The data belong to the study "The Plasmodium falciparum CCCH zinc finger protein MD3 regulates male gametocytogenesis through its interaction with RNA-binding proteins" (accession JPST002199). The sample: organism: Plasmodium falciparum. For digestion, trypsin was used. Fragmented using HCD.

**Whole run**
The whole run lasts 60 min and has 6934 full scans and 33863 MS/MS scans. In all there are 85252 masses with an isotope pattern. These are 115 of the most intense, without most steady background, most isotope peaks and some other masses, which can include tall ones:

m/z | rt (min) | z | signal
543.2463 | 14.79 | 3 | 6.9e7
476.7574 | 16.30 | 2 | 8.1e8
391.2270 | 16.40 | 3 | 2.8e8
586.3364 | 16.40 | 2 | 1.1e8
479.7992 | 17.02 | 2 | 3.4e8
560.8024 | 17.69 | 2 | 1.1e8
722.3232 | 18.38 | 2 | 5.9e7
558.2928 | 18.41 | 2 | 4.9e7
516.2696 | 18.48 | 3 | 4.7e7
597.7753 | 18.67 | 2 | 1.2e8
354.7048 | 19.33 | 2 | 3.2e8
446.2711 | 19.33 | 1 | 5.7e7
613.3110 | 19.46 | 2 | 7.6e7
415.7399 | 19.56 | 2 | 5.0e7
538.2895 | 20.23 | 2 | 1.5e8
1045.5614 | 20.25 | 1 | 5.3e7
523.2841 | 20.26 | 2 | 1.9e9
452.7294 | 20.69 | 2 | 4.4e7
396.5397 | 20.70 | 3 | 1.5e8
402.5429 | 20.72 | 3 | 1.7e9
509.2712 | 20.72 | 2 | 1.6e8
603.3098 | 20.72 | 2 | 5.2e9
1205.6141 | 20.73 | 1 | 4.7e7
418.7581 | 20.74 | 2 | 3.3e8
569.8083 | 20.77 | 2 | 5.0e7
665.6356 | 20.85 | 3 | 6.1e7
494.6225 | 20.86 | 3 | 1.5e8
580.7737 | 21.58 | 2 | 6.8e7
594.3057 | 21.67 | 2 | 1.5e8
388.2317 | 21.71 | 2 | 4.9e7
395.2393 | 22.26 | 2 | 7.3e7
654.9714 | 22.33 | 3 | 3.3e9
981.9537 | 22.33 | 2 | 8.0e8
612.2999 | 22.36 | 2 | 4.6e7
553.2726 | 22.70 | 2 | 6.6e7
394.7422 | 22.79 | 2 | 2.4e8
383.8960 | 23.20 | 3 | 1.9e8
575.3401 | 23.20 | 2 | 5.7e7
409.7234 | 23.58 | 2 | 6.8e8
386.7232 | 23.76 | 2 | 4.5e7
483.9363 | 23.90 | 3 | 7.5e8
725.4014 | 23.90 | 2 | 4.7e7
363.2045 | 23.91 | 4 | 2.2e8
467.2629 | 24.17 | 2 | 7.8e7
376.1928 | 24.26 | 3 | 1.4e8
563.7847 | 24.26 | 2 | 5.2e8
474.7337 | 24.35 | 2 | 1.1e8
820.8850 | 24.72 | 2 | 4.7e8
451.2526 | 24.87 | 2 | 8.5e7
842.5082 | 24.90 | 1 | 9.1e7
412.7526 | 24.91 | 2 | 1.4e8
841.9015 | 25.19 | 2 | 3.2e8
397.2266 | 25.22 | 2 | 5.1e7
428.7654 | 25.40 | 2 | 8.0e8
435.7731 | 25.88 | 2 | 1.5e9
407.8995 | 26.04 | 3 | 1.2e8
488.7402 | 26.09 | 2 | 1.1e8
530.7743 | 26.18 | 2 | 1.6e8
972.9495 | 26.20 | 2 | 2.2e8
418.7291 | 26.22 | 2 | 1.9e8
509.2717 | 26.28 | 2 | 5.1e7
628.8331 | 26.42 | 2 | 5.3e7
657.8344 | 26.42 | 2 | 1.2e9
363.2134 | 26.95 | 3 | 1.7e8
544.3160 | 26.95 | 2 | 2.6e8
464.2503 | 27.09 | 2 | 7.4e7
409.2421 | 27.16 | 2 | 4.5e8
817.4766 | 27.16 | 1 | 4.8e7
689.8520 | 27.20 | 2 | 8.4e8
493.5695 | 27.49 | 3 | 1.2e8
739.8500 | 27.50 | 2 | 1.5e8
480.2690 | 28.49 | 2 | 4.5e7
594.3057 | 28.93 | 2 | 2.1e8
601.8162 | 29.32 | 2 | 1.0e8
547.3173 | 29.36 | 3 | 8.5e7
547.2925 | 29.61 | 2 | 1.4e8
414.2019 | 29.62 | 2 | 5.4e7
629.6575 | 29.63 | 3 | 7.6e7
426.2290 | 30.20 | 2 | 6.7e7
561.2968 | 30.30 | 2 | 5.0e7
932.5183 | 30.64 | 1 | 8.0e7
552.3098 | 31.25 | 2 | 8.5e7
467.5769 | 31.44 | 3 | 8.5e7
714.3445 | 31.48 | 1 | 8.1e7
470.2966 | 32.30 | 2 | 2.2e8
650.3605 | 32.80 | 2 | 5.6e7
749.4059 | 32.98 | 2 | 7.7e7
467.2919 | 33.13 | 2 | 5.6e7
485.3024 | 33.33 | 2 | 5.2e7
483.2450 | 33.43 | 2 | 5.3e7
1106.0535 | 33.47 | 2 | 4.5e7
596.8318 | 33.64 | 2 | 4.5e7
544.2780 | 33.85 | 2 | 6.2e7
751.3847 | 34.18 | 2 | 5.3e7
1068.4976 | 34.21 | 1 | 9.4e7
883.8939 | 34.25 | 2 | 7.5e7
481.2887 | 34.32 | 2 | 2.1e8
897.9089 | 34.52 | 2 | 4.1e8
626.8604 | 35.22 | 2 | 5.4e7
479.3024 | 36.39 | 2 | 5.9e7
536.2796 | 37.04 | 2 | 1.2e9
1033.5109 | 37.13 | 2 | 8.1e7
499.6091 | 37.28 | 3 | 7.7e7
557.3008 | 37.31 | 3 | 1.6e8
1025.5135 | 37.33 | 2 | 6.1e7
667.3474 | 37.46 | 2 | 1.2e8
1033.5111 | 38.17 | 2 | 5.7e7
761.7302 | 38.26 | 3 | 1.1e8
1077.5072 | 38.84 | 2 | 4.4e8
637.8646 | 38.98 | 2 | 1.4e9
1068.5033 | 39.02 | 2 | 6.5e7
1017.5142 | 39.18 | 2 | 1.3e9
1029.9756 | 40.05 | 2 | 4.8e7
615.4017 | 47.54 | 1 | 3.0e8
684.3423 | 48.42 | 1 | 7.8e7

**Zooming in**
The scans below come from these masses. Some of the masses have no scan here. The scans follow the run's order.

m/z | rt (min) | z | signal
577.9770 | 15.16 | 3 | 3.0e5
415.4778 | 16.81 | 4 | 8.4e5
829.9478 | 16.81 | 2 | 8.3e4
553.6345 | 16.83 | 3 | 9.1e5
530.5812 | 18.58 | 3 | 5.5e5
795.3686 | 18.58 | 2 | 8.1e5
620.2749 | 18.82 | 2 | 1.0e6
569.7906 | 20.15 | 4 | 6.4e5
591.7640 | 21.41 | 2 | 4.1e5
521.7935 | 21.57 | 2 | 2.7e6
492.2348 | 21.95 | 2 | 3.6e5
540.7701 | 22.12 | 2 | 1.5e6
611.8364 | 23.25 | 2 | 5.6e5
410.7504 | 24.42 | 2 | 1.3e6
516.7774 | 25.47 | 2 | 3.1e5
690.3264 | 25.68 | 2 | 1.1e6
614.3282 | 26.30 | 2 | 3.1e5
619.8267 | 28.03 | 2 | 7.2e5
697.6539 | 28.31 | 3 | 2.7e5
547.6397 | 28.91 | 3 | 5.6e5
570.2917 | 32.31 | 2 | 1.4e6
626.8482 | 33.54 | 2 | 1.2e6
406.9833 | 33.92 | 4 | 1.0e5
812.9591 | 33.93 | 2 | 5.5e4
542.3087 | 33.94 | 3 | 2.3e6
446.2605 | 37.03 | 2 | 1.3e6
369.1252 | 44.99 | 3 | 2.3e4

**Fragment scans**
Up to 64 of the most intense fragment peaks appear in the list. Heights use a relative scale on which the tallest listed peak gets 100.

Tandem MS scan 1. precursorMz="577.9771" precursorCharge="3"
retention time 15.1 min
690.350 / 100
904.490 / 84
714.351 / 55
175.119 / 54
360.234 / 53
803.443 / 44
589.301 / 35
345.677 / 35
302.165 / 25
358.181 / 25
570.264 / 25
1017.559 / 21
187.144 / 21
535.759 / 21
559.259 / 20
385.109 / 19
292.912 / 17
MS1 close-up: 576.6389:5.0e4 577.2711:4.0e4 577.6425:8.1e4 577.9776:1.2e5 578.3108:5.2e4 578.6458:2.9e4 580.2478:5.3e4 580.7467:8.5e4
Interpreted peaks:
175.119	y1
360.234	y3
589.301	y5
690.350	y6
345.677	y6 2+
803.443	y7
904.490	y8
1017.559	y9
714.351	b7
Top hit: GTGKQNQITITNDKGR as its M+1 isotope - 90%

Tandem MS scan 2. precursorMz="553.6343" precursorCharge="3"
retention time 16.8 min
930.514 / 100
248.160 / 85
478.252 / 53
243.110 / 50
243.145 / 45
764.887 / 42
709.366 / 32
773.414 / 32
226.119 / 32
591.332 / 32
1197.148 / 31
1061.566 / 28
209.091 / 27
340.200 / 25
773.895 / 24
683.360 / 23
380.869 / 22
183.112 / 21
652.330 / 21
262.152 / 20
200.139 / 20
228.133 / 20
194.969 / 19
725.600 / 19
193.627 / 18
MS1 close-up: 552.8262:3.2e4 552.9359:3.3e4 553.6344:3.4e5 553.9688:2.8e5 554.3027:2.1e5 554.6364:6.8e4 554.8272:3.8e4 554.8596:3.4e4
Interpreted peaks:
248.160	y2
478.252	y4
591.332	y5
930.514	y8
1061.566	y9
652.330	y11 2+
773.414	y13 2+
228.133	b2
764.887	y13-NH3 2+
200.139	a2
243.110	int NQ
243.145	int NK
Top hit: INKNQMPNKITETK - 99%

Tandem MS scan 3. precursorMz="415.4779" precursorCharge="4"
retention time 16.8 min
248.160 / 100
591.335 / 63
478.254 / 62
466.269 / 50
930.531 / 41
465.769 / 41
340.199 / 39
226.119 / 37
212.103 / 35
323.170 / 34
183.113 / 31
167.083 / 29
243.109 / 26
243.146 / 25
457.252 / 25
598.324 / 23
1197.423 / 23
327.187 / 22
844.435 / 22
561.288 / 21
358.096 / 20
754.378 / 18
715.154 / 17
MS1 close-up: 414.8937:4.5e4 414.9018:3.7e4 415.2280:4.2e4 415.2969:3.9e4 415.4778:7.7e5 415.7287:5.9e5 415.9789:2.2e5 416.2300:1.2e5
The same neutral mass as scan 2, in a different charge state and at about the same time. Shared peaks include that scan's y2, y4, y5 and y8.
Interpreted peaks:
248.160	y2
478.254	y4
591.335	y5
930.531	y8
465.769	y8 2+
598.324	b5
457.252	y8-NH3 2+
212.103	int PN
243.109	int NQ
243.146	int NK
340.199	int PNK
Top hit: INKNQMPNKITETK - 90%

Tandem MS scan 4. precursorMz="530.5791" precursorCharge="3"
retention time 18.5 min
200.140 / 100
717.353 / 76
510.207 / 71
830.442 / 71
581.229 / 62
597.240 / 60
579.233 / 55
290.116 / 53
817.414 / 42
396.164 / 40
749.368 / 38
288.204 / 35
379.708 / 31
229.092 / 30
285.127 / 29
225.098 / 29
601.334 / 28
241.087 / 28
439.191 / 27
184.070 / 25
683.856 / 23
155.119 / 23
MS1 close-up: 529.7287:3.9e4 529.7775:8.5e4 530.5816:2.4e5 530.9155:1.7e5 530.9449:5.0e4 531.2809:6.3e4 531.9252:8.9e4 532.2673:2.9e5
Interpreted peaks:
717.353	y6
830.442	y7
225.098	b2
396.164	b4
510.207	b5
597.240	b6
579.233	b6-H2O
290.116	b6-H2O 2+
229.092	int NN
Top hit: HSGNNSYINNNLDK - 90%

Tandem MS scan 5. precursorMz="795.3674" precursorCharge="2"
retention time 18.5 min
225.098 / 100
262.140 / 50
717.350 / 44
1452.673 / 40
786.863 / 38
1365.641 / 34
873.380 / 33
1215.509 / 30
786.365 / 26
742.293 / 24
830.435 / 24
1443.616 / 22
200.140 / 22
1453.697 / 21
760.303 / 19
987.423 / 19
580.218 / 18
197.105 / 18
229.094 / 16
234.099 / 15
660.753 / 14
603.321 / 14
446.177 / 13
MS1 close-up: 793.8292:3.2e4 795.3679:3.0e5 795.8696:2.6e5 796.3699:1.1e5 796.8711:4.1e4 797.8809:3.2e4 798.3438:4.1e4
Same neutral mass as scan 4, at another charge and at about the same time. Recurring here: scan 4's b2, y6 and y7.
Interpreted peaks:
262.140	y2
603.321	y5
717.350	y6
830.435	y7
1365.641	y12
1452.673	y13
225.098	b2
760.303	b7
873.380	b8
987.423	b9
1215.509	b11
1443.616	b13
580.218	b6-NH3
742.293	b7-H2O
197.105	a2
786.365	parent-H2O 2+
786.863	parent-NH3 2+
229.094	int NN
Top hit: HSGNNSYINNNLDK - 99%

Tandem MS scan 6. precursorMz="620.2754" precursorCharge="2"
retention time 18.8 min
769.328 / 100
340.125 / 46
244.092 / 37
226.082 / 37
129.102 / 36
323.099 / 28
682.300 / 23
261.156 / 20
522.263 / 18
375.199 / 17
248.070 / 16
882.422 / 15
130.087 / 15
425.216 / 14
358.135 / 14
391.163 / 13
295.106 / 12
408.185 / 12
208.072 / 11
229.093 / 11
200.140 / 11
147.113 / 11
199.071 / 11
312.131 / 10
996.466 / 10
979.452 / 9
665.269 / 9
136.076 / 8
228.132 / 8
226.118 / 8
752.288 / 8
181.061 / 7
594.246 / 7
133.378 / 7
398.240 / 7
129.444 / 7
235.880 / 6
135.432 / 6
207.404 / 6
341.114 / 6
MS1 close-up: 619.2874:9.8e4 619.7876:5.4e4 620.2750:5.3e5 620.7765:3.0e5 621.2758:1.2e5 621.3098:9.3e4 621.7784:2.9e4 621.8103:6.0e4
Interpreted peaks:
147.113	y1
261.156	y2
375.199	y3
522.263	y4
682.300	y5
769.328	y6
882.422	y7
996.466	y8
244.092	b2
358.135	b3
129.102	y1-H2O
130.087	y1-NH3
665.269	y5-NH3
226.082	b2-H2O
340.125	b3-H2O
341.114	b3-NH3
200.140	int NI-CO
228.132	int NI
229.093	int NN
248.070	int SC[Carbamidomethyl]
Top hit: ENNISC[Carbamidomethyl]FNNK - 99%

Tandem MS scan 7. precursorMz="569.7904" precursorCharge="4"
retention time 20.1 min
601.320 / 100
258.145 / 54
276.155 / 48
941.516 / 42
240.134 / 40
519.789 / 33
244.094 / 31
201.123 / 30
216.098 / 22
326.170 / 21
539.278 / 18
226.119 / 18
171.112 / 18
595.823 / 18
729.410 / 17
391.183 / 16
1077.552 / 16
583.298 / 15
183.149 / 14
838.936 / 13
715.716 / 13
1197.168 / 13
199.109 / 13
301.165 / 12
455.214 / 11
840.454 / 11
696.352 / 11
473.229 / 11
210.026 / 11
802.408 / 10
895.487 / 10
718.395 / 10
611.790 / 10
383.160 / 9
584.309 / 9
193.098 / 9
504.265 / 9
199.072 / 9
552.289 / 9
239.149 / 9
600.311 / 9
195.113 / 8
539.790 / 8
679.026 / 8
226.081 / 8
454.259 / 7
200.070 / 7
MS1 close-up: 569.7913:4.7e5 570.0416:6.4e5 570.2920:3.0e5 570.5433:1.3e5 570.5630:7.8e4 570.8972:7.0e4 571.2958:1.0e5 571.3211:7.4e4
Interpreted peaks:
276.155	y2
391.183	y3
504.265	y4
601.320	y5
301.165	y5 2+
729.410	y6
1077.552	y9
539.278	y9 2+
595.823	y10 2+
838.936	y14 2+
895.487	y15 2+
244.094	b2
258.145	y2-H2O
583.298	y5-H2O
840.454	y7-NH3
226.081	b2-H2O
216.098	a2
171.112	int IG
326.170	int PLD
455.214	int PLDE
Top hit: NEDKIDKNEIGYQKPLDEK - 99%

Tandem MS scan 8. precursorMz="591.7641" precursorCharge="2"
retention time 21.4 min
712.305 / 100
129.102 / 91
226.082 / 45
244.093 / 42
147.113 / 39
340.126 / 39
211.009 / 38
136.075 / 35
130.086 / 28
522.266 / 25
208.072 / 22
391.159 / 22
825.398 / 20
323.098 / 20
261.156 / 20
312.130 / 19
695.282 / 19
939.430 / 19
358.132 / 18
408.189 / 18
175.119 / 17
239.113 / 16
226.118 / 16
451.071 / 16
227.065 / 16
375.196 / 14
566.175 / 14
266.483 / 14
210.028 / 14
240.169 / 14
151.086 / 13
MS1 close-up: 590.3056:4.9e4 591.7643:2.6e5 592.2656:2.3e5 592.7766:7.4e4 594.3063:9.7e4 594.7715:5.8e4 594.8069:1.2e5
Relative to scan 6, the neutral mass is about 57.02 Da lighter. The peaks in common include that scan's b2, b3, y1, y2, y3 and y4. Shifted by that mass: scan 6's y6 to 712.305, y7 to 825.398, y8 to 939.430.
Interpreted peaks:
147.113	y1
261.156	y2
375.196	y3
522.266	y4
712.305	y6
825.398	y7
939.430	y8
244.093	b2
358.132	b3
129.102	y1-H2O
130.086	y1-NH3
695.282	y6-NH3
226.082	b2-H2O
227.065	b2-NH3
340.126	b3-H2O
Top hit: ENNISCFNNK - 99%

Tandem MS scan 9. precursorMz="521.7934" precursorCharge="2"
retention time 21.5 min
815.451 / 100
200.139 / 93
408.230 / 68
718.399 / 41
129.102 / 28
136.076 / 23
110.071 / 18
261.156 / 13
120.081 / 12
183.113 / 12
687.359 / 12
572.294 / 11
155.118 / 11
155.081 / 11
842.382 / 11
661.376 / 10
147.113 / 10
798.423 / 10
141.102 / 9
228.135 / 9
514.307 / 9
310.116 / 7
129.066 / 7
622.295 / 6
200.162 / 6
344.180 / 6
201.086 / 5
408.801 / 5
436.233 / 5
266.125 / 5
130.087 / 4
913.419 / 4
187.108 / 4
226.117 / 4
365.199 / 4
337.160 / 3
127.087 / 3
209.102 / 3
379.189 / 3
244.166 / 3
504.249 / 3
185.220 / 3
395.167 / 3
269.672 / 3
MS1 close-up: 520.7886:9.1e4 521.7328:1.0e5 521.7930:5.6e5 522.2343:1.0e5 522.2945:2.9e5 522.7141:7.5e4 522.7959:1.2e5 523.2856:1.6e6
Interpreted peaks:
147.113	y1
244.166	y2
514.307	y4
661.376	y5
718.399	y6
815.451	y7
408.230	y7 2+
228.135	b2
129.102	y1-H2O
130.087	y1-NH3
798.423	y7-NH3
200.139	a2
127.087	int PG-CO
155.081	int PG
572.294	int PGFNR
120.081	F immonium
Top hit: NIPGFNRPK - 99%

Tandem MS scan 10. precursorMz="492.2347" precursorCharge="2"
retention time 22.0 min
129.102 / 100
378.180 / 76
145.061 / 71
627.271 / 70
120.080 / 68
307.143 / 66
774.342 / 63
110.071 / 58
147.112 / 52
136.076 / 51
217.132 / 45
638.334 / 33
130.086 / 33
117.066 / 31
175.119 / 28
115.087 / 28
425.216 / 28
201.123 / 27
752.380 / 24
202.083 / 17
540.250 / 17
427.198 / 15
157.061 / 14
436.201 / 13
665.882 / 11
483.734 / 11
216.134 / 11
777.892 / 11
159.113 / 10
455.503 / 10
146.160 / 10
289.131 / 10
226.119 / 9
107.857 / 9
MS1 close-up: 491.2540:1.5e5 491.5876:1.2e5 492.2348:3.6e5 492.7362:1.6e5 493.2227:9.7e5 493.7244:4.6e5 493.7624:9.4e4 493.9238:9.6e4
Interpreted peaks:
147.112	y1
307.143	y2
378.180	y3
638.334	y5
752.380	y6
145.061	b2
129.102	y1-H2O
130.086	y1-NH3
289.131	y2-H2O
117.066	a2
202.083	int SN
120.080	F immonium
Top hit: SGSNFLAC[Carbamidomethyl]K - 99%

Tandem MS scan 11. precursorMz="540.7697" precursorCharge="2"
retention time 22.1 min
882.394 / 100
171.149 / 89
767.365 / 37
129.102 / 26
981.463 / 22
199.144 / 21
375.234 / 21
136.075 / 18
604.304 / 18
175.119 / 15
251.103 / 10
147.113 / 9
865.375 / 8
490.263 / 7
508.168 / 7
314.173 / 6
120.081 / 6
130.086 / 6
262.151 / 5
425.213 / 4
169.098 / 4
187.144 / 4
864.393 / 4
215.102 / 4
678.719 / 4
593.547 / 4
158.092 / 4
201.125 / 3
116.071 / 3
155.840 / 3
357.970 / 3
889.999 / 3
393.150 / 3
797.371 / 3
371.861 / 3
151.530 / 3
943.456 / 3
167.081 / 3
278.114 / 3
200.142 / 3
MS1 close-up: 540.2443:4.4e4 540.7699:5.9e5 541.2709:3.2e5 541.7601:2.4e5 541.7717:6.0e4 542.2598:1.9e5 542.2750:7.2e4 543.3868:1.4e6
Interpreted peaks:
175.119	y1
262.151	y2
375.234	y3
490.263	y4
604.304	y5
767.365	y6
882.394	y7
981.463	y8
199.144	b2
314.173	b3
158.092	y1-NH3
865.375	y7-NH3
171.149	a2
201.125	int LS
215.102	int VD
278.114	int YN
508.168	int DYND
136.075	Y immonium
Top hit: VVDYNDLSR - 99%

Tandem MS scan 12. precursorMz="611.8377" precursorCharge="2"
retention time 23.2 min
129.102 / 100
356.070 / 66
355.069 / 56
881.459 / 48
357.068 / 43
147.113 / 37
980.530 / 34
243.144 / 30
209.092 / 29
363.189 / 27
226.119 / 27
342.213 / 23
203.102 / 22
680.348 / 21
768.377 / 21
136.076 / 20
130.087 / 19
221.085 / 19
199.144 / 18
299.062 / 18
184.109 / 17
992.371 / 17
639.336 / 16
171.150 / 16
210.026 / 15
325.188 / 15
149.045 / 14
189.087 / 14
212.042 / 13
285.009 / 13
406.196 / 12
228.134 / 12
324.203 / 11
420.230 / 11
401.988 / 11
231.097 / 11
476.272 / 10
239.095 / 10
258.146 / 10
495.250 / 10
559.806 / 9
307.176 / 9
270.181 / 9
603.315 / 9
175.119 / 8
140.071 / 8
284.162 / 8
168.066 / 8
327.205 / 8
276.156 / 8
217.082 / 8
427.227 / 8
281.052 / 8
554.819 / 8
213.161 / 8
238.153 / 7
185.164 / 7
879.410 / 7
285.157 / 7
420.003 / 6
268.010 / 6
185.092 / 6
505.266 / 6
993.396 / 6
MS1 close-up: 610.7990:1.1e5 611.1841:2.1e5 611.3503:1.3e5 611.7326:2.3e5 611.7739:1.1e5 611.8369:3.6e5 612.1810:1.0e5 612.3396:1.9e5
Interpreted peaks:
147.113	y1
276.156	y2
363.189	y3
476.272	y4
639.336	y5
768.377	y6
881.459	y7
980.530	y8
554.819	y9 2+
243.144	b2
342.213	b3
129.102	y1-H2O
130.087	y1-NH3
258.146	y2-H2O
226.119	b2-NH3
324.203	b3-H2O
325.188	b3-NH3
284.162	b5-NH3 2+
406.196	int IEY
505.266	int VIEY
136.076	Y immonium
Top hit: NKVIEYISEK - 99%

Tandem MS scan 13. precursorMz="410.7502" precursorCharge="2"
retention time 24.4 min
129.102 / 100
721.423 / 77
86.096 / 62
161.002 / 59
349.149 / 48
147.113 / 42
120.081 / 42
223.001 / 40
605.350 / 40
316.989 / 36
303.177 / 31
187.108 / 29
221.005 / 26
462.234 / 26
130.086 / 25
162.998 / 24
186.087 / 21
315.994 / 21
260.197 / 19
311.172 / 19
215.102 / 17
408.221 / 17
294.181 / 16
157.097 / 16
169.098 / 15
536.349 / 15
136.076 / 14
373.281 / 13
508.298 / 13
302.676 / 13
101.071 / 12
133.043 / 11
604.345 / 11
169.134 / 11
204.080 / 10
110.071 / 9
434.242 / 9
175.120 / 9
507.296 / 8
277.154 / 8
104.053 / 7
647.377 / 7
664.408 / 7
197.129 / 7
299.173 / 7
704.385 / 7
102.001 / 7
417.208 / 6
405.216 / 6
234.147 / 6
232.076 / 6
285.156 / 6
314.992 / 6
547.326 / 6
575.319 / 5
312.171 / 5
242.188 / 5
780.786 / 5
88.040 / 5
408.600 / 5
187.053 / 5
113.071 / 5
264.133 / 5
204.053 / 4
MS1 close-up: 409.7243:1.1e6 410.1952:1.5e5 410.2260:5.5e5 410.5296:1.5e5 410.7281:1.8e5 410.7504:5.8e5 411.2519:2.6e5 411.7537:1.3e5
Interpreted peaks:
147.113	y1
260.197	y2
373.281	y3
536.349	y4
664.408	y5
721.423	y6
157.097	b2
285.156	b3
130.086	y1-NH3
242.188	y2-H2O
647.377	y5-NH3
129.102	a2
349.149	int GQY
405.216	int QYL
462.234	int GQYL
86.096	L/I immonium
101.071	Q immonium
136.076	Y immonium
Top hit: VGQYLIK - 99%

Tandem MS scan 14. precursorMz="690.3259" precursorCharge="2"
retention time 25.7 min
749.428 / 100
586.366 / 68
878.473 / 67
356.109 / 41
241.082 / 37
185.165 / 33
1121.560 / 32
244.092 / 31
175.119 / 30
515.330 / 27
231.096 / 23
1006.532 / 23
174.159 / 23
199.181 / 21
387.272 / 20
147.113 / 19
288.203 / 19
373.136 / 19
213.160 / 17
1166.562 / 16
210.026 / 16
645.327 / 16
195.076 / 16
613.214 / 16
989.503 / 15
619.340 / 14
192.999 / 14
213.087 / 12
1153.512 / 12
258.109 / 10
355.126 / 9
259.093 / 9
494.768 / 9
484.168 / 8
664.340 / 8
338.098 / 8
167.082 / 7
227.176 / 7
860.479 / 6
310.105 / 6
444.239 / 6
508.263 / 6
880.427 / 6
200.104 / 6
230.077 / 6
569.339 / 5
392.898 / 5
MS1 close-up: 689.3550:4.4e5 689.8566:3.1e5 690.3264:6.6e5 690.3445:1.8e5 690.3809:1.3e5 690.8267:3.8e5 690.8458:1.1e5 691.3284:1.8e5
Interpreted peaks:
175.119	y1
288.203	y2
387.272	y3
515.330	y4
586.366	y5
749.428	y6
878.473	y7
1006.532	y8
1121.560	y9
259.093	b2
569.339	y5-NH3
989.503	y8-NH3
494.768	y8-H2O 2+
241.082	b2-H2O
356.109	b3-H2O
484.168	b4-H2O
613.214	b5-H2O
231.096	a2
185.165	int VL-CO
200.104	int AQ
213.160	int VL
244.092	int DQ
258.109	int QE
355.126	int EDQ-H2O
373.136	int EDQ
Top hit: EEDQEYAQVLR - 99%

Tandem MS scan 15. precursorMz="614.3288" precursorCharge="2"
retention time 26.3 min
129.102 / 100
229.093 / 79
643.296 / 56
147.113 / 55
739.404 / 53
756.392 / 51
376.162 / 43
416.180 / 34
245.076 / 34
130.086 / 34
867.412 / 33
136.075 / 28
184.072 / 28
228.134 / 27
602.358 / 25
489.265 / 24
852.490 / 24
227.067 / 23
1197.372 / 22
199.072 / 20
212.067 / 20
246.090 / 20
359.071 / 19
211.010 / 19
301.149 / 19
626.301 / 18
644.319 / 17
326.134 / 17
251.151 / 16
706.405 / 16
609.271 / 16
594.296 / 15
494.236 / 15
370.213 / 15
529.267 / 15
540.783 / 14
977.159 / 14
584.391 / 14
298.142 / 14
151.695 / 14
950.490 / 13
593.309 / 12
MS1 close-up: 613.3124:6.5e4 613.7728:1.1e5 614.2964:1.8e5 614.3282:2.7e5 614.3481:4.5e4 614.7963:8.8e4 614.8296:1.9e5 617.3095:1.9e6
Interpreted peaks:
147.113	y1
489.265	y4
602.358	y5
739.404	y6
370.213	y6 2+
852.490	y7
229.093	b2
376.162	b3
626.301	b5
129.102	y1-H2O
130.086	y1-NH3
212.067	b2-NH3
609.271	b5-NH3
494.236	int HIEN
Top hit: NNFIHIENVK - 99%

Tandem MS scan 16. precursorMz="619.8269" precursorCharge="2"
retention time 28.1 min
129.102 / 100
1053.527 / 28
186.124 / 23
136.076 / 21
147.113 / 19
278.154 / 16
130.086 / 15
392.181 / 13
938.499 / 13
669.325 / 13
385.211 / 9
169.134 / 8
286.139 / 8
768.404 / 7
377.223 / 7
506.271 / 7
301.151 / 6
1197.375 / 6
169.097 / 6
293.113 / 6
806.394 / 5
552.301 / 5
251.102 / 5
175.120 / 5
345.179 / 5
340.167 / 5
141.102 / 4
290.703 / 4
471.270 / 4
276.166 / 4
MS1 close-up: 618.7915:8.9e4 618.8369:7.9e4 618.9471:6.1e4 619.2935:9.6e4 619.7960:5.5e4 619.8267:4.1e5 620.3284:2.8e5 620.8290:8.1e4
Interpreted peaks:
147.113	y1
278.154	y2
377.223	y3
506.271	y4
669.325	y5
768.404	y6
938.499	y8
1053.527	y9
186.124	b2
301.151	b3
129.102	y1-H2O
130.086	y1-NH3
169.097	b2-NH3
340.167	b4-H2O
286.139	int DGL
293.113	int YE
385.211	int DGLV
392.181	int VYE
136.076	Y immonium
Top hit: GKDGLVYEVMK - 99%

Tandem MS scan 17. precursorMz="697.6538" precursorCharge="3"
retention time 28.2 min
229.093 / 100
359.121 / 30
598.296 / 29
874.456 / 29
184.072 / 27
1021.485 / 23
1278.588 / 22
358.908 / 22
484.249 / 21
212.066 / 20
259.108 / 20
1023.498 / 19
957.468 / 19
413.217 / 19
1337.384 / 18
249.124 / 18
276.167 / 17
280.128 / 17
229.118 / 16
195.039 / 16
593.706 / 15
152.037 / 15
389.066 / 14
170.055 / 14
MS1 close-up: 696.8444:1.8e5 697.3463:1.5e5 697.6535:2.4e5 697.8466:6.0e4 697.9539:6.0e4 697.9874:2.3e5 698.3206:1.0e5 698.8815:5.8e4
Interpreted peaks:
413.217	y3
484.249	y4
598.296	y5
874.456	y7
1021.485	y8
1278.588	y10
229.093	b2
212.066	b2-NH3
229.118	int DI
359.121	int GADD
Top hit: NNIGADDIEQM[Oxidation]YLNAHEK - 90%

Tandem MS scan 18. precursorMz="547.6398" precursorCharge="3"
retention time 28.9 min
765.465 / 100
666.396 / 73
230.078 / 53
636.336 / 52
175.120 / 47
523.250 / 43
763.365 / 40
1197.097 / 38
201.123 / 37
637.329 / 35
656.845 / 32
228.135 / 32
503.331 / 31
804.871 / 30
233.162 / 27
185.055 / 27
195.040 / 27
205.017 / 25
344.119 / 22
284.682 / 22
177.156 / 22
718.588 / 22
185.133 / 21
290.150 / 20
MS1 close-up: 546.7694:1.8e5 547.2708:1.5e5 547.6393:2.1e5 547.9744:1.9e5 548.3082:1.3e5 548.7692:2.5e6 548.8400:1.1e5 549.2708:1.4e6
Interpreted peaks:
175.120	y1
503.331	y4
666.396	y5
765.465	y6
763.365	b7
Top hit: KTVTAM[Oxidation]DIVYSLKR - 90%

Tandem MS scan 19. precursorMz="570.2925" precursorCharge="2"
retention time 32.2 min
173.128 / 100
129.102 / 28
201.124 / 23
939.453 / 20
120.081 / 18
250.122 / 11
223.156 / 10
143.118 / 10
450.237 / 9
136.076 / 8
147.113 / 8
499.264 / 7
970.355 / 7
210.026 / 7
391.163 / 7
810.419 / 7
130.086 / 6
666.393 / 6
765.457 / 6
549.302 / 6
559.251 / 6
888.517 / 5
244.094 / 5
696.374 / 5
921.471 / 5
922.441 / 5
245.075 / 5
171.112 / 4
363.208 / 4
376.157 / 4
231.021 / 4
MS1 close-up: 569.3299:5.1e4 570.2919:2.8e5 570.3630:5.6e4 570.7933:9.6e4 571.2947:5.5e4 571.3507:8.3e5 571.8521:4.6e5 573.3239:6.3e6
Interpreted peaks:
147.113	y1
250.122	y2
363.208	y3
450.237	y4
549.302	y5
696.374	y6
810.419	y7
939.453	y8
201.124	b2
129.102	y1-H2O
130.086	y1-NH3
922.441	y8-NH3
173.128	a2
244.094	int EN
391.163	int ENF
120.081	F immonium
Top hit: TVENFVSICK - 99%

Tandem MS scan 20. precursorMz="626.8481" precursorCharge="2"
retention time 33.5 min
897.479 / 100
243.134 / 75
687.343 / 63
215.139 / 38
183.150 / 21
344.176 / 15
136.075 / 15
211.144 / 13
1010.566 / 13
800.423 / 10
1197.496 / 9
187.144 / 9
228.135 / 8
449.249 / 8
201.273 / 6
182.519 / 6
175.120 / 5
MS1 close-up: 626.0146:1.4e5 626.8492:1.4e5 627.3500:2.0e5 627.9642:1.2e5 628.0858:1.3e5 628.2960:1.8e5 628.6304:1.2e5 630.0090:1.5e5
Interpreted peaks:
175.120	y1
687.343	y6
344.176	y6 2+
800.423	y7
897.479	y8
449.249	y8 2+
1010.566	y9
243.134	b2
215.139	a2
183.150	int IP-CO
211.144	int IP
Top hit: IEIPLPNETAR - 99%

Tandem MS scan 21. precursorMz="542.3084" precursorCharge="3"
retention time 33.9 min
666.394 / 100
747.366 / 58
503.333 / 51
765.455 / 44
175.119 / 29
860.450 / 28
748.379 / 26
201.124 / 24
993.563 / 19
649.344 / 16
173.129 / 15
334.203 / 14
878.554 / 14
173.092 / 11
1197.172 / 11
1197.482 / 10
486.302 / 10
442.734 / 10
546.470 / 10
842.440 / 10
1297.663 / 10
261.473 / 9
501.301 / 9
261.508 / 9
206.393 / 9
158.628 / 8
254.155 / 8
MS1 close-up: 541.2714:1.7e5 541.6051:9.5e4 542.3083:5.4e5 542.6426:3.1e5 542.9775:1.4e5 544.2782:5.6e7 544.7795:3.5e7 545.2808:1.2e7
Compared with scan 18, this peptide measures about 15.99 Da lighter. Shared peaks include scan 18's y1, y4, y5 and y6. Moved by the same mass: scan 18's b7 to 747.366.
Interpreted peaks:
175.119	y1
503.333	y4
666.394	y5
765.455	y6
878.554	y7
993.563	y8
501.301	b5
747.366	b7
860.450	b8
486.302	y4-NH3
842.440	b8-H2O
173.092	int TA
173.129	int TV-CO
201.124	int TV
Top hit: KTVTAMDIVYSLKR - 99%

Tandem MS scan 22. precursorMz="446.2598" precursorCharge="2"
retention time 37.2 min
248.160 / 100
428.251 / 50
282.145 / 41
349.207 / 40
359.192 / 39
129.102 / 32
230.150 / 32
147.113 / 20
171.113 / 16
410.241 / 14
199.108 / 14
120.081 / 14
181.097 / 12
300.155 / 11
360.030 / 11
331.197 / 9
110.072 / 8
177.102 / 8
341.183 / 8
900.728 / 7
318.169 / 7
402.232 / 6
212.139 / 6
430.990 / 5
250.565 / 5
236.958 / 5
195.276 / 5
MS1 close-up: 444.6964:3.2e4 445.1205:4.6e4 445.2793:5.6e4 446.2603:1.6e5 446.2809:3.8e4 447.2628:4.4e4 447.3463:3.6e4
Interpreted peaks: none
Top hit: unassigned

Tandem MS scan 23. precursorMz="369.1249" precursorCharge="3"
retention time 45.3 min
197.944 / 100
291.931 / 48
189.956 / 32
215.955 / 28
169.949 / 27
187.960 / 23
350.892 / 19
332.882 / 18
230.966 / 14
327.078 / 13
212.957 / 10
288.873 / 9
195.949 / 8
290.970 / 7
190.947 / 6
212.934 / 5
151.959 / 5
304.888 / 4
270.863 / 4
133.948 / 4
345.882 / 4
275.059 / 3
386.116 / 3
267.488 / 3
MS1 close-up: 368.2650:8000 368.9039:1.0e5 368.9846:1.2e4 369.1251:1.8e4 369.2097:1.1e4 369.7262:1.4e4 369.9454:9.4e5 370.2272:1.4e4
Interpreted peaks: none
Top hit: no peptide assigned

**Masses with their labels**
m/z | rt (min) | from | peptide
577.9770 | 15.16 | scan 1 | GTGKQNQITITNDKGR as its M+1 isotope
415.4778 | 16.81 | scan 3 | INKNQMPNKITETK
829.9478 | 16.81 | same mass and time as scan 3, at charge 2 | INKNQMPNKITETK
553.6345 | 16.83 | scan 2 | INKNQMPNKITETK
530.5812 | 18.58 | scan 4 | HSGNNSYINNNLDK
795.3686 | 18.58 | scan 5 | HSGNNSYINNNLDK
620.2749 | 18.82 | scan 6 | ENNISC[Carbamidomethyl]FNNK
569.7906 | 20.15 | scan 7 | NEDKIDKNEIGYQKPLDEK
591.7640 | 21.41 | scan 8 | ENNISCFNNK
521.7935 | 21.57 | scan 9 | NIPGFNRPK
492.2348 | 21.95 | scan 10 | SGSNFLAC[Carbamidomethyl]K
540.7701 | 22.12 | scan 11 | VVDYNDLSR
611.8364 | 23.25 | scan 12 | NKVIEYISEK
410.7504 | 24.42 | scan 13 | VGQYLIK
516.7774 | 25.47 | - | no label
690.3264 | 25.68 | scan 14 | EEDQEYAQVLR
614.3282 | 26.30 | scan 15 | NNFIHIENVK
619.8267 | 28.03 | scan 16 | GKDGLVYEVMK
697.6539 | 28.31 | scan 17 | NNIGADDIEQM[Oxidation]YLNAHEK
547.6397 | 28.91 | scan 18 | KTVTAM[Oxidation]DIVYSLKR
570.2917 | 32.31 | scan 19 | TVENFVSICK
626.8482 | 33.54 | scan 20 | IEIPLPNETAR
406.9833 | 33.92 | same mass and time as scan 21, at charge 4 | KTVTAMDIVYSLKR
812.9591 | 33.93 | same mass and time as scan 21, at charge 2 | KTVTAMDIVYSLKR
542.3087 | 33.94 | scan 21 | KTVTAMDIVYSLKR
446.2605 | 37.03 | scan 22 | no label
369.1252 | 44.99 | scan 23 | no label